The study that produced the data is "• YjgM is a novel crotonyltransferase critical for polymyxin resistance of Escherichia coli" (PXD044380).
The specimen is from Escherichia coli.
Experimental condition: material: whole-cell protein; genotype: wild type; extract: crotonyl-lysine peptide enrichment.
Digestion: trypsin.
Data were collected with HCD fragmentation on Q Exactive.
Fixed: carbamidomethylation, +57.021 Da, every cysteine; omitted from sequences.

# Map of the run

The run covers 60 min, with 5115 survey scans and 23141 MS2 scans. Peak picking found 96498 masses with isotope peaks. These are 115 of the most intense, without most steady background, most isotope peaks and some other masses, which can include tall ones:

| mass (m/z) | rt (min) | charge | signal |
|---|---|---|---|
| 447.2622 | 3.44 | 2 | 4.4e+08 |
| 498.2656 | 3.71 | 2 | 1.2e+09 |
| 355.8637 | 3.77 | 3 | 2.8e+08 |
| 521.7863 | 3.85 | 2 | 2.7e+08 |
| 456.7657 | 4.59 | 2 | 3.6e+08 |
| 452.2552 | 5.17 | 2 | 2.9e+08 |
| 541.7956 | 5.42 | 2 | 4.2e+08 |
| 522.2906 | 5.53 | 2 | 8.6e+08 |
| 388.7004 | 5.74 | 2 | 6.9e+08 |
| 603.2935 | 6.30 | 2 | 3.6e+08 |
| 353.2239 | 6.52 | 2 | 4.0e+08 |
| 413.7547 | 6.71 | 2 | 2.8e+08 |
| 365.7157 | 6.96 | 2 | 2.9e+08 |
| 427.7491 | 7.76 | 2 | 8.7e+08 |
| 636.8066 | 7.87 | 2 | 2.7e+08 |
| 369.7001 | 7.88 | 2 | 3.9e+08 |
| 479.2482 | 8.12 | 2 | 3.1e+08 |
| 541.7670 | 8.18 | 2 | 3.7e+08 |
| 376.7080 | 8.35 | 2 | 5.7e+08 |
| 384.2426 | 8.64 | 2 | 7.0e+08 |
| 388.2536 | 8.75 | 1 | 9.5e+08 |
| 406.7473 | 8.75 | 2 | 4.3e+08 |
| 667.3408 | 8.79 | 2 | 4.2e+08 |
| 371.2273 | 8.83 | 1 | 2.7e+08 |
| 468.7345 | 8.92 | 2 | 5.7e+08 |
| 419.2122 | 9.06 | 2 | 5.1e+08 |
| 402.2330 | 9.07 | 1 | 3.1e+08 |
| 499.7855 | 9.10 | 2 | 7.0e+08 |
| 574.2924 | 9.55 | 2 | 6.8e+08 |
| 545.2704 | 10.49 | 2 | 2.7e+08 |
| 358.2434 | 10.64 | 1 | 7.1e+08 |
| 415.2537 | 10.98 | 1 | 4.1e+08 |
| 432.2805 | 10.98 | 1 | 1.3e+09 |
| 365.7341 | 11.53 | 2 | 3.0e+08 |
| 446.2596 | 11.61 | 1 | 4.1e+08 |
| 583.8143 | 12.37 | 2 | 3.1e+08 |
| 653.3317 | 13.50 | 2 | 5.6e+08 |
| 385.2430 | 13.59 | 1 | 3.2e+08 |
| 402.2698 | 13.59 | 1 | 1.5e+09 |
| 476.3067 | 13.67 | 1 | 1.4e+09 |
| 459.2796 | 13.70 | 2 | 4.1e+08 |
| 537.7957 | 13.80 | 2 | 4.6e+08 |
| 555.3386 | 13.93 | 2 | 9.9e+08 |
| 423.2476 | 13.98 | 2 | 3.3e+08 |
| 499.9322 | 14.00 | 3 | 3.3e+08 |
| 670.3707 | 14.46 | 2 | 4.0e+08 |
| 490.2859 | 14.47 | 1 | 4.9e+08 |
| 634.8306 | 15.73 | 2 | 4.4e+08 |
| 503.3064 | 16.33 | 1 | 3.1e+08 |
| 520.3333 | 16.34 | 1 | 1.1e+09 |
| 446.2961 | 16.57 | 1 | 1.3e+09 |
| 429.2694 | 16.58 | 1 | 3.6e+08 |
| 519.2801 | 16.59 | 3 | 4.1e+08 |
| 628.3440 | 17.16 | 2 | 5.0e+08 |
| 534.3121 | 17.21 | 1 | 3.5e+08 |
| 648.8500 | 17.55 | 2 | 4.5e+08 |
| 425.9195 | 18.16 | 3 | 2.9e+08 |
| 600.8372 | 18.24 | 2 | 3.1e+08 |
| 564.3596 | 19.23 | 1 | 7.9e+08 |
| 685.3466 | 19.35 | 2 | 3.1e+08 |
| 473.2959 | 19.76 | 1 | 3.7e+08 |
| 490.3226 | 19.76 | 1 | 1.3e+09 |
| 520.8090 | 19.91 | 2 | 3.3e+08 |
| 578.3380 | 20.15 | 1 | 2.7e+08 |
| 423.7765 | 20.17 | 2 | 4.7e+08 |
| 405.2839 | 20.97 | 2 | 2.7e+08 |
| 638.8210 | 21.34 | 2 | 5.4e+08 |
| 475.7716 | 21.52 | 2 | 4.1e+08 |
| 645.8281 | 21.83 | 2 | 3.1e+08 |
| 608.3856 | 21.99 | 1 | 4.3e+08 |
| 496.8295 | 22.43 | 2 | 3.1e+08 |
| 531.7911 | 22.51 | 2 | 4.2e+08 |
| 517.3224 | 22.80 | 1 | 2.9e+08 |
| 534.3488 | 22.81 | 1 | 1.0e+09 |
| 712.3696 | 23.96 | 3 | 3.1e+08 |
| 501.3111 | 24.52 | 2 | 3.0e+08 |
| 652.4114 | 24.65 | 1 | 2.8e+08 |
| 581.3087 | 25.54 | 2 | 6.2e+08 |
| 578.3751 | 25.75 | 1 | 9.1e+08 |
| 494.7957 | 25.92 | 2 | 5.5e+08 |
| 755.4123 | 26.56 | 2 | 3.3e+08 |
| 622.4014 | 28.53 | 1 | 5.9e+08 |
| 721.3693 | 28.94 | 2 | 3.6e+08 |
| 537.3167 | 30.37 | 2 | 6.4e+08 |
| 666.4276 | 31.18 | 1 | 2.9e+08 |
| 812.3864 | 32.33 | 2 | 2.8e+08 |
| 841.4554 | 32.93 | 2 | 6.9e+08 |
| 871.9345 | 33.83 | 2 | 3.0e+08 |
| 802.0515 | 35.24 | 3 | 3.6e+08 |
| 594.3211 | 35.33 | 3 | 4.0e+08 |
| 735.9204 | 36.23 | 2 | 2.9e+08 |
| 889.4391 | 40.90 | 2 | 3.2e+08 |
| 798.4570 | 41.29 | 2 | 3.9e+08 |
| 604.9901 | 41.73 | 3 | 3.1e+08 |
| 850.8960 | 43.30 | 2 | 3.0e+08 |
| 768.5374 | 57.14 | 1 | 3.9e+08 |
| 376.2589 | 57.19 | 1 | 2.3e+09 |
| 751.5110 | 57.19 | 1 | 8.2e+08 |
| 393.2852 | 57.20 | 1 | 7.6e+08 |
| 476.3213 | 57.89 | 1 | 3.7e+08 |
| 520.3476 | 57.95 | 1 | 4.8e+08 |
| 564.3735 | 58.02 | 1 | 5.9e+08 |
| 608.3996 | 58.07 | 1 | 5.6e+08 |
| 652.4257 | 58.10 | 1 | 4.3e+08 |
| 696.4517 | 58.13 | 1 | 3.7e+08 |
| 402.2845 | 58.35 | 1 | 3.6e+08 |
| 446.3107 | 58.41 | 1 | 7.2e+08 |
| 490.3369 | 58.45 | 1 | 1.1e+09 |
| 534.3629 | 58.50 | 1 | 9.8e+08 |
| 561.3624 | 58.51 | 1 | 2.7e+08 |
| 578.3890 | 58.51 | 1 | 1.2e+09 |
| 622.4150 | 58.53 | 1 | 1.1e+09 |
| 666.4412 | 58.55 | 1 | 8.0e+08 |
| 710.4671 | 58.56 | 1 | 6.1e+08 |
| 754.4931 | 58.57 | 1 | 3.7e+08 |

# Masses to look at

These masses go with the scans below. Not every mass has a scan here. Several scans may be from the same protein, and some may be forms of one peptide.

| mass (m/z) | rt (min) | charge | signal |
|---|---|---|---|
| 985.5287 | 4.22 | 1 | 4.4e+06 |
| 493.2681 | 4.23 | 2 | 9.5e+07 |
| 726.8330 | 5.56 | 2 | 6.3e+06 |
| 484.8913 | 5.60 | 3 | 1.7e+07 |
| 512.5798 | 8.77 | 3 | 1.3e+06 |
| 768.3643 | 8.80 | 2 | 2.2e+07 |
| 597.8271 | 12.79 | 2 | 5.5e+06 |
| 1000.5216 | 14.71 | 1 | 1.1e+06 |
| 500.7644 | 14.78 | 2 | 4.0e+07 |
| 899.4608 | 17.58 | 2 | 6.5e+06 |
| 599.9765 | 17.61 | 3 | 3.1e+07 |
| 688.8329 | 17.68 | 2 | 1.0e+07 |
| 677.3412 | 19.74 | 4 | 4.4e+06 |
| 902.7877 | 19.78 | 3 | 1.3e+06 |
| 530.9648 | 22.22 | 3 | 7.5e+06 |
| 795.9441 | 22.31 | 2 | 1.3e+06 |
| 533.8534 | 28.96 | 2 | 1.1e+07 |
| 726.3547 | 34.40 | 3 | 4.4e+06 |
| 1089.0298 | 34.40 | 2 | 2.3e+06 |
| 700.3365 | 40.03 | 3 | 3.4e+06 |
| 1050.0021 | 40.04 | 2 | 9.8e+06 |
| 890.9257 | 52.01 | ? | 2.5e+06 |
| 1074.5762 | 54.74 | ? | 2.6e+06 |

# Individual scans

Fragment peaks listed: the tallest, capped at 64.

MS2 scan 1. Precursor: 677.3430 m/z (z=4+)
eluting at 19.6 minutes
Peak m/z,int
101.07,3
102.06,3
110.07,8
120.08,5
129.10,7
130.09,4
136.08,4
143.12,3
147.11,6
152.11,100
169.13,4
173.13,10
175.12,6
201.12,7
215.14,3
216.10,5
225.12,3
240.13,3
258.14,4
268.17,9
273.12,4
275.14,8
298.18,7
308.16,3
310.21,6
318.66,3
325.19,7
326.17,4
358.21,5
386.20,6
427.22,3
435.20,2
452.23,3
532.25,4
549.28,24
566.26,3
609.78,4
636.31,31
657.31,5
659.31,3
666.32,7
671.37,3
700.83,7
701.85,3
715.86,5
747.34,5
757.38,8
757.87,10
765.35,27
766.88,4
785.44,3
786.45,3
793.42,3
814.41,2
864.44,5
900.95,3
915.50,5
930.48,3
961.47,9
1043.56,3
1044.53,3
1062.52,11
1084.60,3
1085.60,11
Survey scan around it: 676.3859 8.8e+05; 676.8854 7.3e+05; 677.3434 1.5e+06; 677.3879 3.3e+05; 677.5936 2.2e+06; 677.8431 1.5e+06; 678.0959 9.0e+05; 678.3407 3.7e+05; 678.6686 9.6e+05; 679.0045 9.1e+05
Putative peptide: ISGAGIQESHVHDVTITK(+68.03)ESPNYR (prob. 99%)
From: Inosine-5'-monophosphate dehydrogenase (guaB, P0ADG8)
Fragment assignments: y1 +R = 175.12; y3 +NY = 452.23; y4 +P = 549.28; y4++ = 275.14; y5 +S = 636.31; y5++ = 318.66; y6 +E = 765.35; y7 +K(+68.03) = 961.47; y8 +T = 1062.52; y13++ = 814.41; b2 +IS = 201.12; b3 +G = 258.14; b5 +AG = 386.20; b13++ = 666.32; b14++ +V = 715.86; y3-NH3 = 435.20; y4-NH3 = 532.25; y6-H2O = 747.34; b3-H2O = 240.13; b13-H2O++ = 657.31; b15-H2O++ = 757.38; b17-H2O++ = 864.44; a2 = 173.13; a5 = 358.21; internal TI = 215.14; internal SGA = 216.10; internal SGAG = 273.12; internal TK(+68.03) = 298.18; internal TK(+68.03)E = 427.22; imm Q = 101.07; imm E = 102.06; imm H = 110.07; imm Y = 136.08; b15-H2O++ 13C = 757.87

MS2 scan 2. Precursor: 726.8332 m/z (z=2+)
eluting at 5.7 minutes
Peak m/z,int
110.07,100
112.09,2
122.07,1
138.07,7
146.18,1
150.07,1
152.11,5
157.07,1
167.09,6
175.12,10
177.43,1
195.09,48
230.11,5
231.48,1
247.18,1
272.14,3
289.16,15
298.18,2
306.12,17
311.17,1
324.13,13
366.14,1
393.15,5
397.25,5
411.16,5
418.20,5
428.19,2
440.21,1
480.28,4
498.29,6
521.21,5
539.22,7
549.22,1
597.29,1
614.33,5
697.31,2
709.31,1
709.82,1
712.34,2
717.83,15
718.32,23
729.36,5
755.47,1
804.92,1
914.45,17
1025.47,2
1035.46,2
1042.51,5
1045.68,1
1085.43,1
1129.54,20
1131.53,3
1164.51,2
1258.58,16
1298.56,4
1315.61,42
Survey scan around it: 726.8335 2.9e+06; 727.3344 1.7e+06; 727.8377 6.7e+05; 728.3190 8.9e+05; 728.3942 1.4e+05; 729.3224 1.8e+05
Putative peptide: HGESQWNK(+68.03)ENR (prob. 99%)
From: 2,3-bisphosphoglycerate-dependent phosphoglycerate mutase (gpmA, P62709)
Fragment assignments: y1 +R = 175.12; y2 +N = 289.16; y3 +E = 418.20; y4 +K(+68.03) = 614.33; y6 +WN = 914.45; y7 +Q = 1042.51; y8 +S = 1129.54; y9 +E = 1258.58; y10 +G = 1315.61; b2 +HG = 195.09; b3 +E = 324.13; b4 +S = 411.16; b5 +Q = 539.22; b8 +WNK(+68.03) = 1035.46; b9 +E = 1164.51; y2-NH3 = 272.14; y7-NH3 = 1025.47; b3-H2O = 306.12; b4-H2O = 393.15; b5-H2O = 521.21; a2 = 167.09; precursor-H2O++ = 717.83; precursor-NH3++ = 718.32; internal NK(+68.03) = 311.17; imm H = 110.07; imm R-NH3 = 112.09

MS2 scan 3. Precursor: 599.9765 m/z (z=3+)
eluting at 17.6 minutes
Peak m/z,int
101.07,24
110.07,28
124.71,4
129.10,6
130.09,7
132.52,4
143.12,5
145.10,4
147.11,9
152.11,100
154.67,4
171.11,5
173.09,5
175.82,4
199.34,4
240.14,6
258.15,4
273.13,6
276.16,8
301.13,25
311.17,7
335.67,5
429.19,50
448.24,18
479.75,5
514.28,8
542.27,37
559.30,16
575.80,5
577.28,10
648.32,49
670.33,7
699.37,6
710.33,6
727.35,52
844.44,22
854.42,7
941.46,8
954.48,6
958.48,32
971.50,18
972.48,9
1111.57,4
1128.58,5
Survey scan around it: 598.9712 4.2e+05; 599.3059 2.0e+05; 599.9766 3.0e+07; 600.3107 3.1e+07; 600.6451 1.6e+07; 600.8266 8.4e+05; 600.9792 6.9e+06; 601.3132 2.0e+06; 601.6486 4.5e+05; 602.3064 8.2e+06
Putative peptide: HYGALQGLNK(+68.03)AETAEK (prob. 99%)
From: 2,3-bisphosphoglycerate-dependent phosphoglycerate mutase (gpmA, P62709)
Fragment assignments: y1 +K = 147.11; y2 +E = 276.16; y4 +TA = 448.24; y5 +E = 577.28; y6 +A = 648.32; y7 +K(+68.03) = 844.44; y8 +N = 958.48; y8++ = 479.75; y10 +GL = 1128.58; b2 +HY = 301.13; b4 +GA = 429.19; b5 +L = 542.27; b6 +Q = 670.33; b6++ = 335.67; b7 +G = 727.35; b9 +LN = 954.48; b10++ +K(+68.03) = 575.80; y1-H2O = 129.10; y1-NH3 = 130.09; y2-H2O = 258.15; y8-NH3 = 941.46; y10-NH3 = 1111.57; b7-NH3 = 710.33; a2 = 273.13; a5 = 514.28; internal GL-CO = 143.12; internal TA-CO = 145.10; internal GL = 171.11; internal TA = 173.09; internal NK(+68.03) = 311.17; imm Q = 101.07; imm H = 110.07

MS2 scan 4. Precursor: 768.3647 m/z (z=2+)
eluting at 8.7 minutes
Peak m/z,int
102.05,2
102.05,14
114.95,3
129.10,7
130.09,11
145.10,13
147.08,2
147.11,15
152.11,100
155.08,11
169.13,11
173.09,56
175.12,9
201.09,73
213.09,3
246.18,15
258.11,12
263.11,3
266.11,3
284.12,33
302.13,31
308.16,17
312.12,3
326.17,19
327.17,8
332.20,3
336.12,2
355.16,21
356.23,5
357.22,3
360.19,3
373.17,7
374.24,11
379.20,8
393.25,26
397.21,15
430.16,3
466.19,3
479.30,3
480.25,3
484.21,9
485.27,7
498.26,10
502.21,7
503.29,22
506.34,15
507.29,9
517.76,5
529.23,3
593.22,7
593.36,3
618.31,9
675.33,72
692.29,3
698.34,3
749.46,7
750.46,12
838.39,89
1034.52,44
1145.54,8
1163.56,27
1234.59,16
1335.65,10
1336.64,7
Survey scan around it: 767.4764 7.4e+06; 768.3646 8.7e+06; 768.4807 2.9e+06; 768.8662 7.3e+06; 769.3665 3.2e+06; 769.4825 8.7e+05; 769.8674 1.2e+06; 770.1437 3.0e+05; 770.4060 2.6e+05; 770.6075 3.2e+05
Putative peptide: AETAEK(+68.03)YGDEQVK (prob. 99%)
From: 2,3-bisphosphoglycerate-dependent phosphoglycerate mutase (gpmA, P62709)
Fragment assignments: y1 +K = 147.11; y2 +V = 246.18; y3 +Q = 374.24; y4 +E = 503.29; y5 +D = 618.31; y6 +G = 675.33; y7 +Y = 838.39; y8 +K(+68.03) = 1034.52; y8++ = 517.76; y9 +E = 1163.56; y10 +A = 1234.59; y11 +T = 1335.65; b2 +AE = 201.09; b3 +T = 302.13; b4 +A = 373.17; b5 +E = 502.21; b6 +K(+68.03) = 698.34; y1-H2O = 129.10; y1-NH3 = 130.09; y3-H2O = 356.23; y3-NH3 = 357.22; y4-H2O = 485.27; y9-H2O = 1145.54; b3-H2O = 284.12; b4-H2O = 355.16; b5-H2O = 484.21; a2 = 173.09; internal EQ = 258.11; internal EK(+68.03)-H2O = 308.16; internal EK(+68.03) = 326.17; internal K(+68.03)Y-CO = 332.20; internal YGD = 336.12; internal K(+68.03)Y = 360.19; internal AEK(+68.03)-H2O = 379.20; internal AEK(+68.03) = 397.21; internal GDEQ = 430.16; internal TAEK(+68.03) = 498.26; imm E = 102.05

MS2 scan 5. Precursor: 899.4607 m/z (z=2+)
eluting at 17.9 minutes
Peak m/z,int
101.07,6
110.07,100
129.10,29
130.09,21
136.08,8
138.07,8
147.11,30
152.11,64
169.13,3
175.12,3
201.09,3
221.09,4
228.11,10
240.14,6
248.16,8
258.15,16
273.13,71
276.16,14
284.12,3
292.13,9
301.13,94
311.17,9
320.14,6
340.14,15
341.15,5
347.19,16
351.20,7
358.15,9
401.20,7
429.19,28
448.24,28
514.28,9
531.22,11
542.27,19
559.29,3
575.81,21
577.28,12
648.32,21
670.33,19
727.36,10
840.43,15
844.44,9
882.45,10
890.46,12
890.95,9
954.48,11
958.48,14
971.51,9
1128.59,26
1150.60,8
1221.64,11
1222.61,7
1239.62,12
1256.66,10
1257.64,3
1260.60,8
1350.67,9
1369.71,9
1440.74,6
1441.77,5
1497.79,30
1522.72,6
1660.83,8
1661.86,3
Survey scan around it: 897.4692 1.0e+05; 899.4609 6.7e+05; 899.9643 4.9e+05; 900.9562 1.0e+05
The same neutral mass as scan 3, in a different charge state and at about the same time. Shared peaks include that scan's y1, y2, y4, y5, y6, y7, y8 and y10.
Putative peptide: HYGALQGLNK(+68.03)AETAEK (prob. 99%)
From: 2,3-bisphosphoglycerate-dependent phosphoglycerate mutase (gpmA, P62709)
Fragment assignments: y1 +K = 147.11; y2 +E = 276.16; y3 +A = 347.19; y4 +T = 448.24; y5 +E = 577.28; y6 +A = 648.32; y7 +K(+68.03) = 844.44; y8 +N = 958.48; y10 +GL = 1128.59; y14 = 1497.79; b2 +HY = 301.13; b3 +G = 358.15; b4 +A = 429.19; b5 +L = 542.27; b6 +Q = 670.33; b7 +G = 727.36; b8 +L = 840.43; b9 +N = 954.48; b10 +K(+68.03) = 1150.60; b10++ = 575.81; b11 +A = 1221.64; b12 +E = 1350.67; y1-H2O = 129.10; y1-NH3 = 130.09; y2-H2O = 258.15; y11-NH3 = 1239.62; b3-H2O = 340.14; a2 = 273.13; a4 = 401.20; a5 = 514.28; precursor-H2O++ = 890.46; precursor-NH3++ = 890.95; internal AE = 201.09; internal YG = 221.09; internal YGA = 292.13; internal NK(+68.03) = 311.17; imm Q = 101.07; imm H = 110.07; imm Y = 136.08

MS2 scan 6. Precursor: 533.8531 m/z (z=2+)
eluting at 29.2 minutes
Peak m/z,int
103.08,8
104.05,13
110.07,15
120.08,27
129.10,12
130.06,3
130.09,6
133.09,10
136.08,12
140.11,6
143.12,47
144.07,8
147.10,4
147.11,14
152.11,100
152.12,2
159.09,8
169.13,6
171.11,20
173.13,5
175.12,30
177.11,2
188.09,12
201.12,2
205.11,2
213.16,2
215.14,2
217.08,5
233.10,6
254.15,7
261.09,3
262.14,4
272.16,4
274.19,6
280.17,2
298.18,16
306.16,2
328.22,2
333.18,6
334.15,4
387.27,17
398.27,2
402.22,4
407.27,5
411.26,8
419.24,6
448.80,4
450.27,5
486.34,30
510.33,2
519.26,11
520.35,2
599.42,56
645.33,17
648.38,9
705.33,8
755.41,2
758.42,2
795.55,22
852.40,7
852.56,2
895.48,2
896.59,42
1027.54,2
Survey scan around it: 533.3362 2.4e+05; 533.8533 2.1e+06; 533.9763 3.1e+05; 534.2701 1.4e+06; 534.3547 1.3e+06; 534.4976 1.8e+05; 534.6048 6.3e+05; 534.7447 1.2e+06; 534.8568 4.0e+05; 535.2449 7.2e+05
Putative peptide: AVTK(+68.03)LVLVR (prob. 99%)
From: 2,3-bisphosphoglycerate-dependent phosphoglycerate mutase (gpmA, P62709)
Fragment assignments: y1 +R = 175.12; y2 +V = 274.19; y3 +L = 387.27; y4 +V = 486.34; y5 +L = 599.42; y6 +K(+68.03) = 795.55; y6++ = 398.27; y7 +T = 896.59; y7++ = 448.80; b2 +AV = 171.11; b3 +T = 272.16; b3-H2O = 254.15; b4-H2O = 450.27; a2 = 143.12; internal VT-CO = 173.13; internal VT = 201.12; internal LV = 213.16; internal TK(+68.03)-H2O = 280.17; internal TK(+68.03) = 298.18; internal TK(+68.03)L = 411.26; internal VTK(+68.03)L = 510.33

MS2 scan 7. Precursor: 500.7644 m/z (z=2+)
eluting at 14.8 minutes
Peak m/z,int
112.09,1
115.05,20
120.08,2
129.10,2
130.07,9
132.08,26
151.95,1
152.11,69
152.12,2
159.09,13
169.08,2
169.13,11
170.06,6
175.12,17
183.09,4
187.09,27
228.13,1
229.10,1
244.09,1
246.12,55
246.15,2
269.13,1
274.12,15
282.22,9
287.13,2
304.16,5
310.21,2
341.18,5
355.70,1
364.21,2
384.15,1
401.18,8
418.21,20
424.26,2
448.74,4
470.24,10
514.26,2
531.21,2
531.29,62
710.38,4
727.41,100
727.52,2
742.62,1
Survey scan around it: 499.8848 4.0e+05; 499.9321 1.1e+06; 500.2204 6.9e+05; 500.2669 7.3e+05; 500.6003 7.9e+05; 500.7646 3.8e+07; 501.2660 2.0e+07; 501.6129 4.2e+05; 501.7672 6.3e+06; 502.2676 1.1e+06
Putative peptide: SWK(+68.03)LNER (prob. 99%)
From: 2,3-bisphosphoglycerate-dependent phosphoglycerate mutase (gpmA, P62709)
Fragment assignments: y1 +R = 175.12; y2 +E = 304.16; y3 +N = 418.21; y4 +L = 531.29; y5 +K(+68.03) = 727.41; y5++ = 364.21; b2 +SW = 274.12; b3 +K(+68.03) = 470.24; y2-NH3 = 287.13; y3-NH3 = 401.18; y4-NH3 = 514.26; y5-NH3 = 710.38; y5-NH3++ = 355.70; y6-NH3++ = 448.74; a2 = 246.12; internal LN = 228.13; internal NE = 244.09; internal K(+68.03)L-CO = 282.22; internal K(+68.03)L = 310.21; internal K(+68.03)LN = 424.26; imm R-NH3 = 112.09; imm W = 159.09

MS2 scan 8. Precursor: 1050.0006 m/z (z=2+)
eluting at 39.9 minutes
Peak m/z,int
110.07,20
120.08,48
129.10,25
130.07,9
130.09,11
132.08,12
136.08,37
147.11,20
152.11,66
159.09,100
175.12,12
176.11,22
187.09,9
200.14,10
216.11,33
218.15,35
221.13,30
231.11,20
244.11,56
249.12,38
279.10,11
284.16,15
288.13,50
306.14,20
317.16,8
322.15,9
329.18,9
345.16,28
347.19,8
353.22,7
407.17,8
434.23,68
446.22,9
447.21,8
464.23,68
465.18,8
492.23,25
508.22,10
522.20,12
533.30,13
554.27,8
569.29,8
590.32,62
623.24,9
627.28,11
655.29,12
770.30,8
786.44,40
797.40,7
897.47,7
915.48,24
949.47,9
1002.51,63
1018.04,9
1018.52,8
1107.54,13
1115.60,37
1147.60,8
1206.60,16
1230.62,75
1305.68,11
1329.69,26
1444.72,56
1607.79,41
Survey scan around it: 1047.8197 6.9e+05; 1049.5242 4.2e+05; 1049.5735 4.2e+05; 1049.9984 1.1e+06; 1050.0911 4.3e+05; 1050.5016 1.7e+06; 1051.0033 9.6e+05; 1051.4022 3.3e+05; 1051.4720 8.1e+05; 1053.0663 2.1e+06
Putative peptide: FTGWYDVDLSEK(+68.03)GVSEAK (prob. 99%)
From: 2,3-bisphosphoglycerate-dependent phosphoglycerate mutase (gpmA, P62709)
Fragment assignments: y1 +K = 147.11; y2 +A = 218.15; y3 +E = 347.19; y4 +S = 434.23; y5 +V = 533.30; y6 +G = 590.32; y7 +K(+68.03) = 786.44; y8 +E = 915.48; y9 +S = 1002.51; y10 +L = 1115.60; y11 +D = 1230.62; y12 +V = 1329.69; y13 +D = 1444.72; y14 +Y = 1607.79; b2 +FT = 249.12; b3 +G = 306.14; b4 +W = 492.23; b5 +Y = 655.29; y1-H2O = 129.10; y1-NH3 = 130.09; y2-H2O = 200.14; y3-H2O = 329.18; y8-H2O = 897.47; b2-H2O = 231.11; b3-H2O = 288.13; a2 = 221.13; a4 = 464.23; internal GW-CO = 216.11; internal GW = 244.11; internal YD = 279.10; internal TGW = 345.16; internal K(+68.03)GV = 353.22; internal GWY = 407.17; internal WYD = 465.18; internal TGWY = 508.22; internal GWYD = 522.20; imm F = 120.08; imm Y = 136.08; imm W = 159.09

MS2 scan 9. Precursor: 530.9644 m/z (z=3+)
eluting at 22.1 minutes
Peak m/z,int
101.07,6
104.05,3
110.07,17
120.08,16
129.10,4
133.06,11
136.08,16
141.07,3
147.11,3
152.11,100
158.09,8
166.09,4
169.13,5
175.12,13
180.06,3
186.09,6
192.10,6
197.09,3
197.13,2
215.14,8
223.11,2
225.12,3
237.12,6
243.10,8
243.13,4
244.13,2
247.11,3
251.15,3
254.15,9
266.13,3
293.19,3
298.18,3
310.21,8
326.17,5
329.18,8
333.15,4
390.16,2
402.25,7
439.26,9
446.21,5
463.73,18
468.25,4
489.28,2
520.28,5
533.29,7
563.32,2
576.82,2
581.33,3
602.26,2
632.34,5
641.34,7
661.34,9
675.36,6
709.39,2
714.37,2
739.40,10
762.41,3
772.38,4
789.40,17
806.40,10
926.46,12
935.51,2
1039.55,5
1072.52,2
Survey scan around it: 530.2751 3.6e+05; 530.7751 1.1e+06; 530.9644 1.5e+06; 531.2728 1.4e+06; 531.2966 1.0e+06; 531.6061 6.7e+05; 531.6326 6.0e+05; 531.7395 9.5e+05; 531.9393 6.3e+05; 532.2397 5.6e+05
Putative peptide: LK(+68.03)EIIHQQMGGLR (prob. 99%)
From: Inosine-5'-monophosphate dehydrogenase (guaB, P0ADG8)
Fragment assignments: y1 +R = 175.12; y4 +GGL = 402.25; y5 +M = 533.29; y6 +Q = 661.34; y7 +Q = 789.40; y8 +H = 926.46; y8++ = 463.73; y9 +I = 1039.55; y9++ = 520.28; y10++ +I = 576.82; y11++ +E = 641.34; y12++ +K(+68.03) = 739.40; b2 +LK(+68.03) = 310.21; b3 +E = 439.26; y1-NH3 = 158.09; y7-NH3 = 772.38; y11-H2O++ = 632.34; b2-NH3 = 293.19; imm Q = 101.07; imm M = 104.05; imm H = 110.07

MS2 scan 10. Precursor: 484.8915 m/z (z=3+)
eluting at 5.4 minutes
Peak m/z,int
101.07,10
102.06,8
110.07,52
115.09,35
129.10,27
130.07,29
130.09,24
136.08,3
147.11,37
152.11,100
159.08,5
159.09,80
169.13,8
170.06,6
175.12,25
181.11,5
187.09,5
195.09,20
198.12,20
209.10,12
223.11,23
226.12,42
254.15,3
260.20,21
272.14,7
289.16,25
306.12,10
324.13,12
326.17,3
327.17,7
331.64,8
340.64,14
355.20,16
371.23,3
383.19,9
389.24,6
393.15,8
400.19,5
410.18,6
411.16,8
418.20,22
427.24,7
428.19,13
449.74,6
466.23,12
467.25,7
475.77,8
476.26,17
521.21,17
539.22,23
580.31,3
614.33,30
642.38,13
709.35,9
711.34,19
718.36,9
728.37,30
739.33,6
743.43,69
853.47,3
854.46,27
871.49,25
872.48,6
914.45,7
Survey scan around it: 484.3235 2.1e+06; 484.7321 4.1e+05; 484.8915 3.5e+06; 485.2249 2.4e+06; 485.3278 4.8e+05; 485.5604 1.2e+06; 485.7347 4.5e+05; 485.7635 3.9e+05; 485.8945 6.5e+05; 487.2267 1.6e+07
Same neutral mass as scan 2, in a different charge state and at about the same time. The peaks in common include that scan's b3, b4, b5, y1, y2, y3, y4 and y6.
Putative peptide: HGESQWNK(+68.03)ENR (prob. 99%)
From: 2,3-bisphosphoglycerate-dependent phosphoglycerate mutase (gpmA, P62709)
Fragment assignments: y1 +R = 175.12; y2 +N = 289.16; y3 +E = 418.20; y4 +K(+68.03) = 614.33; y5 +N = 728.37; y6 +W = 914.45; b2 +HG = 195.09; b3 +E = 324.13; b4 +S = 411.16; b5 +Q = 539.22; y2-NH3 = 272.14; y3-H2O = 400.19; y5-NH3 = 711.34; b3-H2O = 306.12; b4-H2O = 393.15; b5-H2O = 521.21; imm Q = 101.07; imm E = 102.06; imm H = 110.07; imm W = 159.09

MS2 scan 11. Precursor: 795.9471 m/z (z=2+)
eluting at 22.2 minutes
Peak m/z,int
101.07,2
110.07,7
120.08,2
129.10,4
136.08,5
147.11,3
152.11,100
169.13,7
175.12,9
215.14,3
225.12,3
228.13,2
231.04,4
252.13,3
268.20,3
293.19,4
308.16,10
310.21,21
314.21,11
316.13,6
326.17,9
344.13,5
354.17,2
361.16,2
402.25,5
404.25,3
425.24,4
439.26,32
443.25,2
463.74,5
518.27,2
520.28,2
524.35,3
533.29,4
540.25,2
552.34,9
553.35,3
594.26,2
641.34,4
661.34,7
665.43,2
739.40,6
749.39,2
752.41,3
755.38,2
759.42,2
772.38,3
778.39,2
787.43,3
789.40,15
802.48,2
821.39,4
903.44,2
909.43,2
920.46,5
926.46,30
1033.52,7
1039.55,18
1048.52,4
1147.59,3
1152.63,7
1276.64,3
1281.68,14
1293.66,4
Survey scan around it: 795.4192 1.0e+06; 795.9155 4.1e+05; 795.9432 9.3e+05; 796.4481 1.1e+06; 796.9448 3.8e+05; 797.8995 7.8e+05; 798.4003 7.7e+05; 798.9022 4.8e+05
The same neutral mass as scan 9, at another charge and at about the same time. The peaks in common include that scan's y6, y7, y8, y8++, y9, y9++, y11++ and y12++.
Putative peptide: LK(+68.03)EIIHQQMGGLR (prob. 99%)
From: Inosine-5'-monophosphate dehydrogenase (guaB, P0ADG8)
Fragment assignments: y1 +R = 175.12; y4 +GGL = 402.25; y5 +M = 533.29; y6 +Q = 661.34; y7 +Q = 789.40; y8 +H = 926.46; y8++ = 463.74; y9 +I = 1039.55; y9++ = 520.28; y10 +I = 1152.63; y11 +E = 1281.68; y11++ = 641.34; y12++ +K(+68.03) = 739.40; b2 +LK(+68.03) = 310.21; b3 +E = 439.26; b4 +I = 552.34; b5 +I = 665.43; b6 +H = 802.48; y7-NH3 = 772.38; y8-NH3 = 909.43; b2-NH3 = 293.19; a4 = 524.35; precursor-NH3++ = 787.43; internal GGL = 228.13; internal K(+68.03)E-H2O = 308.16; internal K(+68.03)E = 326.17; imm Q = 101.07; imm H = 110.07

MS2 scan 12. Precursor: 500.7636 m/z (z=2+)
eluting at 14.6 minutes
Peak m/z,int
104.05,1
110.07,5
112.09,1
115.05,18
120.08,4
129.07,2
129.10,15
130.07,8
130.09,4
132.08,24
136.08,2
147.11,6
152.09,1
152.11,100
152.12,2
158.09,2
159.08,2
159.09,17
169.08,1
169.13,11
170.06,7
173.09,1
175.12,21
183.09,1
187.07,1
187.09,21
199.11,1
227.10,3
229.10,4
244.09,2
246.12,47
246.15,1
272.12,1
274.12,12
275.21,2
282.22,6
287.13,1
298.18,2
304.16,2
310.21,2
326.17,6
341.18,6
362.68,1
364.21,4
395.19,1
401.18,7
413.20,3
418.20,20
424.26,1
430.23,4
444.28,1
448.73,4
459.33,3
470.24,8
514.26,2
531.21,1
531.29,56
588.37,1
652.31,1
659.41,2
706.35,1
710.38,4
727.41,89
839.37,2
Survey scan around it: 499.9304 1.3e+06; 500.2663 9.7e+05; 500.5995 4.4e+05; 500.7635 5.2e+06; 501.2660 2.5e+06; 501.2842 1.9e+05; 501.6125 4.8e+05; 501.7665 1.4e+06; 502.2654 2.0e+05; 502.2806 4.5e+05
The same precursor as scan 7 and at about the same time. Recurring here: that scan's b2, b3, y1, y2, y3, y4, y5 and y5++.
Putative peptide: SWK(+68.03)LNER (prob. 99%)
From: 2,3-bisphosphoglycerate-dependent phosphoglycerate mutase (gpmA, P62709)
Fragment assignments: y1 +R = 175.12; y2 +E = 304.16; y3 +N = 418.20; y4 +L = 531.29; y5 +K(+68.03) = 727.41; y5++ = 364.21; b2 +SW = 274.12; b3 +K(+68.03) = 470.24; y1-NH3 = 158.09; y2-NH3 = 287.13; y3-NH3 = 401.18; y4-NH3 = 514.26; y5-NH3 = 710.38; y6-NH3++ = 448.73; a2 = 246.12; internal NE = 244.09; internal K(+68.03)L-CO = 282.22; internal K(+68.03)L = 310.21; internal K(+68.03)LN = 424.26; imm R-NH3 = 112.09; imm W = 159.09

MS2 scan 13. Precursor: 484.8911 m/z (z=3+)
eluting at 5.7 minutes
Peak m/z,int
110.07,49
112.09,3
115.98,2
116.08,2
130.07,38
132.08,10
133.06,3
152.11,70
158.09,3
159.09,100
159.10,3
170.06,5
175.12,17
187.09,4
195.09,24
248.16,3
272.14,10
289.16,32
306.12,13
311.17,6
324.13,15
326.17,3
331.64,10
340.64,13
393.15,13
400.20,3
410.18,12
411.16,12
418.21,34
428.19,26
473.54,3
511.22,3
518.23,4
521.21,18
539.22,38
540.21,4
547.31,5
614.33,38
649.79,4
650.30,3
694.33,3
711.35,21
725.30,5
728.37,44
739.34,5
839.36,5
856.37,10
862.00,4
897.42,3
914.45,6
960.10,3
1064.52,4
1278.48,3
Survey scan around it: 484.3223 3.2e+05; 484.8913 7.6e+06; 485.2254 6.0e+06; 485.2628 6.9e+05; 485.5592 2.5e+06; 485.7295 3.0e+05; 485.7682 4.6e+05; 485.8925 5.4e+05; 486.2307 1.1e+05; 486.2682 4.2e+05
Same neutral mass as scan 2, in a different charge state and at about the same time. Shared peaks include that scan's b3, b4, b5, y1, y2, y3, y4 and y6.
Putative peptide: HGESQWNK(+68.03)ENR (prob. 99%)
From: 2,3-bisphosphoglycerate-dependent phosphoglycerate mutase (gpmA, P62709)
Fragment assignments: y1 +R = 175.12; y2 +N = 289.16; y3 +E = 418.21; y4 +K(+68.03) = 614.33; y5 +N = 728.37; y6 +W = 914.45; b2 +HG = 195.09; b3 +E = 324.13; b4 +S = 411.16; b5 +Q = 539.22; b6 +W = 725.30; b8++ +NK(+68.03) = 518.23; y1-NH3 = 158.09; y2-NH3 = 272.14; y3-H2O = 400.20; y5-NH3 = 711.35; y6-NH3 = 897.42; y10-NH3++ = 649.79; b3-H2O = 306.12; b4-H2O = 393.15; b5-H2O = 521.21; a5 = 511.22; internal NK(+68.03) = 311.17; internal K(+68.03)E = 326.17; imm H = 110.07; imm R-NH3 = 112.09; imm W = 159.09

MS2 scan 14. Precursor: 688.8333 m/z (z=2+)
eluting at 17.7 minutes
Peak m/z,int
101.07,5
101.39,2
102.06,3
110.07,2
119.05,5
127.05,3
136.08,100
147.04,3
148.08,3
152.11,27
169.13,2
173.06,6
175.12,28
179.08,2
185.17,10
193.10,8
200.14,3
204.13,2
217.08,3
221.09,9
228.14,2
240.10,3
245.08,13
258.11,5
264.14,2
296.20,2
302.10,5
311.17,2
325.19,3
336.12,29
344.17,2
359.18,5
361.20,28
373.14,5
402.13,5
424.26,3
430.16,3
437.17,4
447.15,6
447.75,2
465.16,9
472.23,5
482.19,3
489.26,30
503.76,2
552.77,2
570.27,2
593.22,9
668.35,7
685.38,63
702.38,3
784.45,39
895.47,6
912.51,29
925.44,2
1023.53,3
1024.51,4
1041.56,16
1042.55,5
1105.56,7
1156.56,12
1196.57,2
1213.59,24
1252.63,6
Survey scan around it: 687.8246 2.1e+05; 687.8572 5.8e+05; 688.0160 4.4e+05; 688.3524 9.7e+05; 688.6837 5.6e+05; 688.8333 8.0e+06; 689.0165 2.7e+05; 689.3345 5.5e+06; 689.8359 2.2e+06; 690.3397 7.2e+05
Putative peptide: YGDEQVK(+68.03)QWR (prob. 99%)
From: 2,3-bisphosphoglycerate-dependent phosphoglycerate mutase (gpmA, P62709)
Fragment assignments: y1 +R = 175.12; y2 +W = 361.20; y3 +Q = 489.26; y4 +K(+68.03) = 685.38; y5 +V = 784.45; y6 +Q = 912.51; y7 +E = 1041.56; y8 +D = 1156.56; y9 +G = 1213.59; b2 +YG = 221.09; b3 +D = 336.12; b4 +E = 465.16; b5 +Q = 593.22; y2-NH3 = 344.17; y3-NH3 = 472.23; y4-NH3 = 668.35; y7-H2O = 1023.53; y8-NH3++ = 570.27; y9-NH3 = 1196.57; b4-H2O = 447.15; a2 = 193.10; a4 = 437.17; internal GD = 173.06; internal DE-CO = 217.08; internal EQ-H2O = 240.10; internal DE = 245.08; internal EQ = 258.11; internal VK(+68.03) = 296.20; internal GDE = 302.10; internal K(+68.03)Q = 325.19; internal DEQ = 373.14; internal QVK(+68.03) = 424.26; internal GDEQ = 430.16; imm Q = 101.07; imm E = 102.06; imm Y = 136.08

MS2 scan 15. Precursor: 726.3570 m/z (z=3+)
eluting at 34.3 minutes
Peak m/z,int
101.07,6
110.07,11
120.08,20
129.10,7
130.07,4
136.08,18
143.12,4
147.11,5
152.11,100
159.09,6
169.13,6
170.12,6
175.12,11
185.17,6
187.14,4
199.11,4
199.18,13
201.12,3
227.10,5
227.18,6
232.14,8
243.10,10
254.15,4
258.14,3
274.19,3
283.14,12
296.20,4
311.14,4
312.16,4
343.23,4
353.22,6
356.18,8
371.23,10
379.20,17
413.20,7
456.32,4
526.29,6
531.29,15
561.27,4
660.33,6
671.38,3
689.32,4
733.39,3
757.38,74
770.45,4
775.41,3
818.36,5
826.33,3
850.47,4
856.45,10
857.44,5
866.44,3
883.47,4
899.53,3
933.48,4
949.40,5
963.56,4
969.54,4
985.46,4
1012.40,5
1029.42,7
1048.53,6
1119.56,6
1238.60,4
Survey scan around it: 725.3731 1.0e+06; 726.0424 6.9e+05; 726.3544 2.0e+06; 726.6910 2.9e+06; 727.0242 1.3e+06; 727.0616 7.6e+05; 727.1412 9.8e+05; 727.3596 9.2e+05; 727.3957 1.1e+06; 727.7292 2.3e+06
Putative peptide: YFQSDNAADK(+68.03)LVPEGIEGR (prob. 99%)
From: Inosine-5'-monophosphate dehydrogenase (guaB, P0ADG8)
Fragment assignments: y1 +R = 175.12; y2 +G = 232.14; y5 +GIE = 531.29; y6 +E = 660.33; y7 +P = 757.38; y7++ = 379.20; y8 +V = 856.45; y9 +L = 969.54; b2 +YF = 311.14; b7 = 826.33; b9 +AD = 1012.40; a2 = 283.14; imm Q = 101.07; imm F = 120.08; imm Y = 136.08

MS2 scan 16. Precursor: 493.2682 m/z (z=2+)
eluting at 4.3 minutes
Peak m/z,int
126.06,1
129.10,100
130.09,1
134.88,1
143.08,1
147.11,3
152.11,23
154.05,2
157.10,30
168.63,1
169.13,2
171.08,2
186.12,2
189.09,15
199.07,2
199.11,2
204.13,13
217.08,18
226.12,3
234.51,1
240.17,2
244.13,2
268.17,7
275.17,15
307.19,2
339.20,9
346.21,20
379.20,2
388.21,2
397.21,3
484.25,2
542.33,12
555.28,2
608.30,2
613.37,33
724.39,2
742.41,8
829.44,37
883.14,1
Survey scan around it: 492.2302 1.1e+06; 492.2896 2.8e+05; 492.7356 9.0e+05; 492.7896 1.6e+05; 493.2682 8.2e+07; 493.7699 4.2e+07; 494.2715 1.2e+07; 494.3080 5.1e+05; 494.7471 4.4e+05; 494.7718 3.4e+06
Putative peptide: GVSEAK(+68.03)AAGK (prob. 99%)
From: 2,3-bisphosphoglycerate-dependent phosphoglycerate mutase (gpmA, P62709)
Fragment assignments: y1 +K = 147.11; y2 +G = 204.13; y3 +A = 275.17; y4 +A = 346.21; y5 +K(+68.03) = 542.33; y6 +A = 613.37; y6++ = 307.19; y7 +E = 742.41; y8 +S = 829.44; b2 +GV = 157.10; b3 +S = 244.13; y1-NH3 = 130.09; y2-H2O = 186.12; b3-H2O = 226.12; a2 = 129.10; internal AA = 143.08; internal SE-CO = 189.09; internal SE-H2O = 199.07; internal SE = 217.08; internal AK(+68.03)-CO = 240.17; internal AK(+68.03) = 268.17; internal AK(+68.03)A = 339.20; internal EAK(+68.03)-H2O = 379.20; internal EAK(+68.03) = 397.21

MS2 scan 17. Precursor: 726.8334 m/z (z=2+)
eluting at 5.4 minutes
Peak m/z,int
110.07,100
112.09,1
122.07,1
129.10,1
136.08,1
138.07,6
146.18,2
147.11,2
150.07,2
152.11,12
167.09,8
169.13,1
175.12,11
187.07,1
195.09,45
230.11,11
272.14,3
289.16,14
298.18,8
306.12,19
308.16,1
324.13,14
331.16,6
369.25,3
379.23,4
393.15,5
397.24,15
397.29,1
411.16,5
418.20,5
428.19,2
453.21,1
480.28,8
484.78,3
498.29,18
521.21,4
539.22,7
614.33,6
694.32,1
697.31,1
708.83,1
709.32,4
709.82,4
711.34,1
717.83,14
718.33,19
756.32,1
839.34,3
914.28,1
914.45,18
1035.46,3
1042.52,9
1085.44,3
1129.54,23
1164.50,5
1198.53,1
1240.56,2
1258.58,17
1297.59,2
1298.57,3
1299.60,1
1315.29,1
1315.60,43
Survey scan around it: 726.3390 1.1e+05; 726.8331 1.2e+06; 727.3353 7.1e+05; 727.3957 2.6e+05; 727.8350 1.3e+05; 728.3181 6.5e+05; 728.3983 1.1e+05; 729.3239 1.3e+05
Same precursor as scan 2 and at about the same time. Recurring here: that scan's y2, y3, y4, y6, y7, y8, y9 and y10.
Putative peptide: HGESQWNK(+68.03)ENR (prob. 99%)
From: 2,3-bisphosphoglycerate-dependent phosphoglycerate mutase (gpmA, P62709)
Fragment assignments: y1 +R = 175.12; y2 +N = 289.16; y3 +E = 418.20; y4 +K(+68.03) = 614.33; y6 +WN = 914.45; y7 +Q = 1042.52; y8 +S = 1129.54; y9 +E = 1258.58; y10 +G = 1315.60; b2 +HG = 195.09; b3 +E = 324.13; b4 +S = 411.16; b5 +Q = 539.22; b7 +WN = 839.34; b8 +K(+68.03) = 1035.46; b9 +E = 1164.50; y2-NH3 = 272.14; y5-NH3 = 711.34; y9-H2O = 1240.56; y10-H2O = 1297.59; y10-NH3 = 1298.57; b3-H2O = 306.12; b4-H2O = 393.15; b5-H2O = 521.21; a2 = 167.09; precursor-H2O++ = 717.83; precursor-NH3++ = 718.33; internal GE = 187.07; imm H = 110.07; imm R-NH3 = 112.09

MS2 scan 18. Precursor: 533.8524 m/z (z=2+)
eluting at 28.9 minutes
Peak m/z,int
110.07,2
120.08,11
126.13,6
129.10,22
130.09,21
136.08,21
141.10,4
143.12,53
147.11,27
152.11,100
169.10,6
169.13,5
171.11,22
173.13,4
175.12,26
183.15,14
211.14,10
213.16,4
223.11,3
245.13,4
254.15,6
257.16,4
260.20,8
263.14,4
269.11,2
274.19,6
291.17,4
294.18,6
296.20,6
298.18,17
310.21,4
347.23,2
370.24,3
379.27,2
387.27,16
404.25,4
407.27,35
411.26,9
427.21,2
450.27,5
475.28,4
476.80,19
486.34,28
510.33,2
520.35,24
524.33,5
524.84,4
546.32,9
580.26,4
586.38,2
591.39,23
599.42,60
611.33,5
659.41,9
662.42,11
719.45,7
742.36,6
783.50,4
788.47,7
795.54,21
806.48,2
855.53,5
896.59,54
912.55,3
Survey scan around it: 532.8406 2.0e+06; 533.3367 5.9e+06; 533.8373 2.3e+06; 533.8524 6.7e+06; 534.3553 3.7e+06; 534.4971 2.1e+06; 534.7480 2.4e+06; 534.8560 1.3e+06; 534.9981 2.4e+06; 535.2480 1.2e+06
The same precursor as scan 6 and at about the same time. Recurring here: scan 6's b2, y1, y2, y3, y4, y5, y6 and y7.
Putative peptide: AVTK(+68.03)LVLVR (prob. 99%)
From: 2,3-bisphosphoglycerate-dependent phosphoglycerate mutase (gpmA, P62709)
Fragment assignments: y1 +R = 175.12; y2 +V = 274.19; y3 +L = 387.27; y4 +V = 486.34; y5 +L = 599.42; y6 +K(+68.03) = 795.54; y7 +T = 896.59; b2 +AV = 171.11; y2-NH3 = 257.16; y3-NH3 = 370.24; b3-H2O = 254.15; b4-H2O = 450.27; b6-H2O = 662.42; a2 = 143.12; internal TK(+68.03)L = 411.26; internal VTK(+68.03)L = 510.33

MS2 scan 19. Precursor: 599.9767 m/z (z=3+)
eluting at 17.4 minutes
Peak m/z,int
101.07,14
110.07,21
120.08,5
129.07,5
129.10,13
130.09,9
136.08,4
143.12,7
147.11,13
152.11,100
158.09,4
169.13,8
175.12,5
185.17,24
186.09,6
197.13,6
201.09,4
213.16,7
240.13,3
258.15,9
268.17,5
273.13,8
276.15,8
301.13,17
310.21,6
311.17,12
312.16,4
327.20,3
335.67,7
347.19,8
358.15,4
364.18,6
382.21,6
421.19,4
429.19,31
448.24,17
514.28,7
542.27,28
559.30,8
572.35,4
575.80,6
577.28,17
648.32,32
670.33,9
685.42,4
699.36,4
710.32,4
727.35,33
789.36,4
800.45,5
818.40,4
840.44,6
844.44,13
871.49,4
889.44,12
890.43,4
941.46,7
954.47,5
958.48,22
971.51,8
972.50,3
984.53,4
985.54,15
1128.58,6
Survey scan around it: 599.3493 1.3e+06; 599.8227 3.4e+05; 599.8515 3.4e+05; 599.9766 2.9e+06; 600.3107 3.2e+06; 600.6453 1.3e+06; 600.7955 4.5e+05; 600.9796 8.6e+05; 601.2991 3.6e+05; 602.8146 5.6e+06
The same precursor as scan 3 and at about the same time. Recurring here: scan 3's b10++, y1, y2, y4, y5, y6, y7 and y8.
Putative peptide: HYGALQGLNK(+68.03)AETAEK (prob. 99%)
From: 2,3-bisphosphoglycerate-dependent phosphoglycerate mutase (gpmA, P62709)
Fragment assignments: y1 +K = 147.11; y2 +E = 276.15; y3 +A = 347.19; y4 +T = 448.24; y5 +E = 577.28; y6 +A = 648.32; y7 +K(+68.03) = 844.44; y8 +N = 958.48; b2 +HY = 301.13; b3 +G = 358.15; b4 +A = 429.19; b5 +L = 542.27; b6 +Q = 670.33; b6++ = 335.67; b7 +G = 727.35; b7++ = 364.18; b8 +L = 840.44; b9 +N = 954.47; b10++ +K(+68.03) = 575.80; y1-H2O = 129.10; y1-NH3 = 130.09; y2-H2O = 258.15; y8-NH3 = 941.46; b7-NH3 = 710.32; a2 = 273.13; a5 = 514.28; a7 = 699.36; internal GA = 129.07; internal QG-CO = 158.09; internal QG = 186.09; internal AE = 201.09; internal K(+68.03)A = 268.17; internal NK(+68.03) = 311.17; internal NK(+68.03)A = 382.21; imm Q = 101.07; imm H = 110.07; imm Y = 136.08

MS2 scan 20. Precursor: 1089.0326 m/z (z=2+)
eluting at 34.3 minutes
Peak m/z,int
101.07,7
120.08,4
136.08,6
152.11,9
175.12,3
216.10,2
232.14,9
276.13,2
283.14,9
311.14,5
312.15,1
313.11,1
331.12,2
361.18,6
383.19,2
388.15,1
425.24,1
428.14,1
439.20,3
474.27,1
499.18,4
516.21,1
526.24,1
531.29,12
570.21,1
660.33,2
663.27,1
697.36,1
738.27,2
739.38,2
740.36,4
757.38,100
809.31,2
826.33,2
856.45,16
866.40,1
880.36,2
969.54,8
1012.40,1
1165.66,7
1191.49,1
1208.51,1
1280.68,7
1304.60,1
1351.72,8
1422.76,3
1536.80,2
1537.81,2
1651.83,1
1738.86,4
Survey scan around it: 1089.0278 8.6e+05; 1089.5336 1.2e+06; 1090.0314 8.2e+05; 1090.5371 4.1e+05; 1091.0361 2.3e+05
Same neutral mass as scan 15, at another charge and at about the same time. Shared peaks include scan 15's b9, y1, y2, y5, y6, y7, y8 and y9.
Putative peptide: YFQSDNAADK(+68.03)LVPEGIEGR (prob. 99%)
From: Inosine-5'-monophosphate dehydrogenase (guaB, P0ADG8)
Fragment assignments: y1 +R = 175.12; y2 +G = 232.14; y3 +E = 361.18; y4 +I = 474.27; y5 +G = 531.29; y6 +E = 660.33; y7 +P = 757.38; y8 +V = 856.45; y9 +L = 969.54; y10 +K(+68.03) = 1165.66; y11 +D = 1280.68; y12 +A = 1351.72; y13 +A = 1422.76; y14 +N = 1536.80; y15 +D = 1651.83; y16 +S = 1738.86; b2 +YF = 311.14; b3 +Q = 439.20; b7 = 826.33; b9 +AD = 1012.40; b10 +K(+68.03) = 1208.51; y7-H2O = 739.38; y7-NH3 = 740.36; b6-NH3 = 738.27; b7-NH3 = 809.31; b10-NH3 = 1191.49; a2 = 283.14; internal QS = 216.10; internal FQ = 276.13; internal DK(+68.03) = 312.15; internal QSD-H2O = 313.11; internal QSD = 331.12; internal ADK(+68.03) = 383.19; internal SDNA = 388.15; internal DK(+68.03)L = 425.24; imm Q = 101.07; imm F = 120.08; imm Y = 136.08; y14 13C = 1537.81

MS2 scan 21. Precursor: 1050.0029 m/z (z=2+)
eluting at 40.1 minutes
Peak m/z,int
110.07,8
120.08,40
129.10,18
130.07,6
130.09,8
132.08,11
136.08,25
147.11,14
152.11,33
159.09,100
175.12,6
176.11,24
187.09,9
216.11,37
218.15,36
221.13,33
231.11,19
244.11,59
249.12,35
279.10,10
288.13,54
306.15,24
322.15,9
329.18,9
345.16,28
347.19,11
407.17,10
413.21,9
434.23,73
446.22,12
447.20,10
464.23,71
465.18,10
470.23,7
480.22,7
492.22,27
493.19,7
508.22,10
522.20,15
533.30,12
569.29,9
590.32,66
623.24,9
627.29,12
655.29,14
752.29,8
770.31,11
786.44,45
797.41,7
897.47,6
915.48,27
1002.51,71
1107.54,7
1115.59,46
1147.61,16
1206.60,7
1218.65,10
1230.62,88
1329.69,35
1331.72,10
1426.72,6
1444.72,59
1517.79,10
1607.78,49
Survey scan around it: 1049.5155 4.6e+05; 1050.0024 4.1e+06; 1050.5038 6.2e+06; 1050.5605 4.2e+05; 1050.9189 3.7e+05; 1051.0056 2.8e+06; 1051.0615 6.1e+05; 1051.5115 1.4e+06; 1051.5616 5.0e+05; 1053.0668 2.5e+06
The same precursor as scan 8 and at about the same time. Recurring here: that scan's y7, y8, y9, y10, y11, y12, y13 and y14.
Putative peptide: FTGWYDVDLSEK(+68.03)GVSEAK (prob. 99%)
From: 2,3-bisphosphoglycerate-dependent phosphoglycerate mutase (gpmA, P62709)
Fragment assignments: y1 +K = 147.11; y2 +A = 218.15; y3 +E = 347.19; y4 +S = 434.23; y5 +V = 533.30; y6 +G = 590.32; y7 +K(+68.03) = 786.44; y8 +E = 915.48; y9 +S = 1002.51; y10 +L = 1115.59; y11 +D = 1230.62; y12 +V = 1329.69; y13 +D = 1444.72; y14 +Y = 1607.78; b2 +FT = 249.12; b3 +G = 306.15; b4 +W = 492.22; b5 +Y = 655.29; b6 +D = 770.31; y1-H2O = 129.10; y1-NH3 = 130.09; y3-H2O = 329.18; y8-H2O = 897.47; y13-H2O = 1426.72; b2-H2O = 231.11; b3-H2O = 288.13; a2 = 221.13; a4 = 464.23; a5 = 627.29; internal GW-CO = 216.11; internal GW = 244.11; internal YD = 279.10; internal TGW = 345.16; internal GWY = 407.17; internal WYD = 465.18; internal SEK(+68.03)G = 470.23; internal YDVD = 493.19; internal TGWY = 508.22; internal GWYD = 522.20; imm F = 120.08; imm Y = 136.08; imm W = 159.09

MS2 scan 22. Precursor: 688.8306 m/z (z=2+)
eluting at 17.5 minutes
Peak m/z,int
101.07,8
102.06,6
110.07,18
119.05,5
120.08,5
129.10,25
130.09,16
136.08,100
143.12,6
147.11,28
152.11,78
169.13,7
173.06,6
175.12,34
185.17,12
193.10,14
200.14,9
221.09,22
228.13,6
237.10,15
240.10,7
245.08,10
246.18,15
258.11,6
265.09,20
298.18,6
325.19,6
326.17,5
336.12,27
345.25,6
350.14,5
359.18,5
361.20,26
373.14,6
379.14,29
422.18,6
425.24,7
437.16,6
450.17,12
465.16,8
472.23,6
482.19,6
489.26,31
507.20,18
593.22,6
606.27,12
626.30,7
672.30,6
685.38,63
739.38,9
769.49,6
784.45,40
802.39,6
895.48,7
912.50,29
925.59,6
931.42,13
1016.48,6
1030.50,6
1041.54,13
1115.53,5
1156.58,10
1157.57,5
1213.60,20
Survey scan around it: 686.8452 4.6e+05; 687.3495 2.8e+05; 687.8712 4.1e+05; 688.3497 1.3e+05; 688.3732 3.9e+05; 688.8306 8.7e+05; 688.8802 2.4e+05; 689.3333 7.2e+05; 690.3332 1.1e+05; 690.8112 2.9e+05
Same precursor as scan 14 and at about the same time. Shared peaks include scan 14's y2, y3, y4, y5, y6, y7, y8 and y9.
Putative peptide: YGDEQVK(+68.03)QWR (prob. 99%)
From: 2,3-bisphosphoglycerate-dependent phosphoglycerate mutase (gpmA, P62709)
Fragment assignments: y1 +R = 175.12; y2 +W = 361.20; y3 +Q = 489.26; y4 +K(+68.03) = 685.38; y5 +V = 784.45; y6 +Q = 912.50; y7 +E = 1041.54; y8 +D = 1156.58; y9 +G = 1213.60; b2 +YG = 221.09; b3 +D = 336.12; b4 +E = 465.16; b5 +Q = 593.22; y3-NH3 = 472.23; y6-NH3 = 895.48; a2 = 193.10; a4 = 437.16; internal GD = 173.06; internal QV-CO = 200.14; internal QV = 228.13; internal EQ-H2O = 240.10; internal DE = 245.08; internal EQ = 258.11; internal K(+68.03)Q = 325.19; internal DEQ = 373.14; imm Q = 101.07; imm E = 102.06; imm Y = 136.08

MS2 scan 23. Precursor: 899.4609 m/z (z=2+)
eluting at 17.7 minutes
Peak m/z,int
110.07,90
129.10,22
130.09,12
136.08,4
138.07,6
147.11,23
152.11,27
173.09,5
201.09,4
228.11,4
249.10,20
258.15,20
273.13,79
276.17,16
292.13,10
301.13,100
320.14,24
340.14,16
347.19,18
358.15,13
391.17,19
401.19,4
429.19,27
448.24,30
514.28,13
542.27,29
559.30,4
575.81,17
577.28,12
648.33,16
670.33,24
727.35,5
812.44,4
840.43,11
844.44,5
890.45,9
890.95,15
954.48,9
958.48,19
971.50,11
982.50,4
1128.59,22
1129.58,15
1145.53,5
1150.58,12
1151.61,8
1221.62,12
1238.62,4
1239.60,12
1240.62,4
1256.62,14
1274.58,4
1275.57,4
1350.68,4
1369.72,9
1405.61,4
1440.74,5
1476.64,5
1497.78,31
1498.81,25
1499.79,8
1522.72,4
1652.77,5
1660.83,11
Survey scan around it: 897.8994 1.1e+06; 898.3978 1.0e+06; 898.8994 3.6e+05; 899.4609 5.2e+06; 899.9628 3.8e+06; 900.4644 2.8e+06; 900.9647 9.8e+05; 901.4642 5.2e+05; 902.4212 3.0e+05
Same precursor as scan 5 and at about the same time. The peaks in common include that scan's y3, y4, y5, y6, y7, y8, y10 and y14.
Putative peptide: HYGALQGLNK(+68.03)AETAEK (prob. 99%)
From: 2,3-bisphosphoglycerate-dependent phosphoglycerate mutase (gpmA, P62709)
Fragment assignments: y1 +K = 147.11; y3 +AE = 347.19; y4 +T = 448.24; y5 +E = 577.28; y6 +A = 648.33; y7 +K(+68.03) = 844.44; y8 +N = 958.48; y10 +GL = 1128.59; y12 +LQ = 1369.72; y14 +GA = 1497.78; b2 +HY = 301.13; b3 +G = 358.15; b4 +A = 429.19; b5 +L = 542.27; b6 +Q = 670.33; b7 +G = 727.35; b8 +L = 840.43; b9 +N = 954.48; b10 +K(+68.03) = 1150.58; b10++ = 575.81; b12 +AE = 1350.68; y1-H2O = 129.10; y1-NH3 = 130.09; y2-H2O = 258.15; y11-H2O = 1238.62; y11-NH3 = 1239.60; b3-H2O = 340.14; a2 = 273.13; a4 = 401.19; a5 = 514.28; a8 = 812.44; precursor-H2O++ = 890.45; precursor-NH3++ = 890.95; internal TA = 173.09; internal AE = 201.09; internal YGA = 292.13; imm H = 110.07; imm Y = 136.08

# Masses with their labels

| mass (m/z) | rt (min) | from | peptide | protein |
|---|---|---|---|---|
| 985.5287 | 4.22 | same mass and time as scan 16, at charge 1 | GVSEAK(+68.03)AAGK | gpmA |
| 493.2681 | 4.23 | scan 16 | GVSEAK(+68.03)AAGK | gpmA |
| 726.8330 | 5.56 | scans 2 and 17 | HGESQWNK(+68.03)ENR | gpmA |
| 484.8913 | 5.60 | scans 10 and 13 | HGESQWNK(+68.03)ENR | gpmA |
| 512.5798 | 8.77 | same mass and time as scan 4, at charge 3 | AETAEK(+68.03)YGDEQVK | gpmA |
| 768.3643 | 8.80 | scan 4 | AETAEK(+68.03)YGDEQVK | gpmA |
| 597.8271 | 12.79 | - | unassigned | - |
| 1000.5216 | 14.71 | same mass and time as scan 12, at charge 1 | SWK(+68.03)LNER | gpmA |
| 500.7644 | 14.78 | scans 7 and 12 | SWK(+68.03)LNER | gpmA |
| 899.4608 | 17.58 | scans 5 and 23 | HYGALQGLNK(+68.03)AETAEK | gpmA |
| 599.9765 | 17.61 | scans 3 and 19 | HYGALQGLNK(+68.03)AETAEK | gpmA |
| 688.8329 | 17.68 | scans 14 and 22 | YGDEQVK(+68.03)QWR | gpmA |
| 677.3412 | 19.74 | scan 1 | ISGAGIQESHVHDVTITK(+68.03)ESPNYR | guaB |
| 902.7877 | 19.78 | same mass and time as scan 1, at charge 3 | ISGAGIQESHVHDVTITK(+68.03)ESPNYR | guaB |
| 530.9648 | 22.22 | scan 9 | LK(+68.03)EIIHQQMGGLR | guaB |
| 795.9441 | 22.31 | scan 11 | LK(+68.03)EIIHQQMGGLR | guaB |
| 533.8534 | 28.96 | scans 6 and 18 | AVTK(+68.03)LVLVR | gpmA |
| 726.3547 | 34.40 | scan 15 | YFQSDNAADK(+68.03)LVPEGIEGR | guaB |
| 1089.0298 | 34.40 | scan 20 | YFQSDNAADK(+68.03)LVPEGIEGR | guaB |
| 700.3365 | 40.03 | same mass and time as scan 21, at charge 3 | FTGWYDVDLSEK(+68.03)GVSEAK | gpmA |
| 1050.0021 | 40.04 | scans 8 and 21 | FTGWYDVDLSEK(+68.03)GVSEAK | gpmA |
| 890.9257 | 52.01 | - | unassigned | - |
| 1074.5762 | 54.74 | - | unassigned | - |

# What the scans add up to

- Scans 1, 9, 11, 15 and 20: 3 peptides of Inosine-5'-monophosphate dehydrogenase (guaB, P0ADG8). These scans cover residues 402-420, 427-439 and 462-485 of its 488 residues.
- Scans 2, 3, 4, 5, 6, 7, 8, 10, 12, 13, 14, 16, 17, 18, 19, 21, 22 and 23: 8 peptides of 2,3-bisphosphoglycerate-dependent phosphoglycerate mutase (gpmA, P62709). These scans cover residues 2-43 and 84-116 of its 250 residues.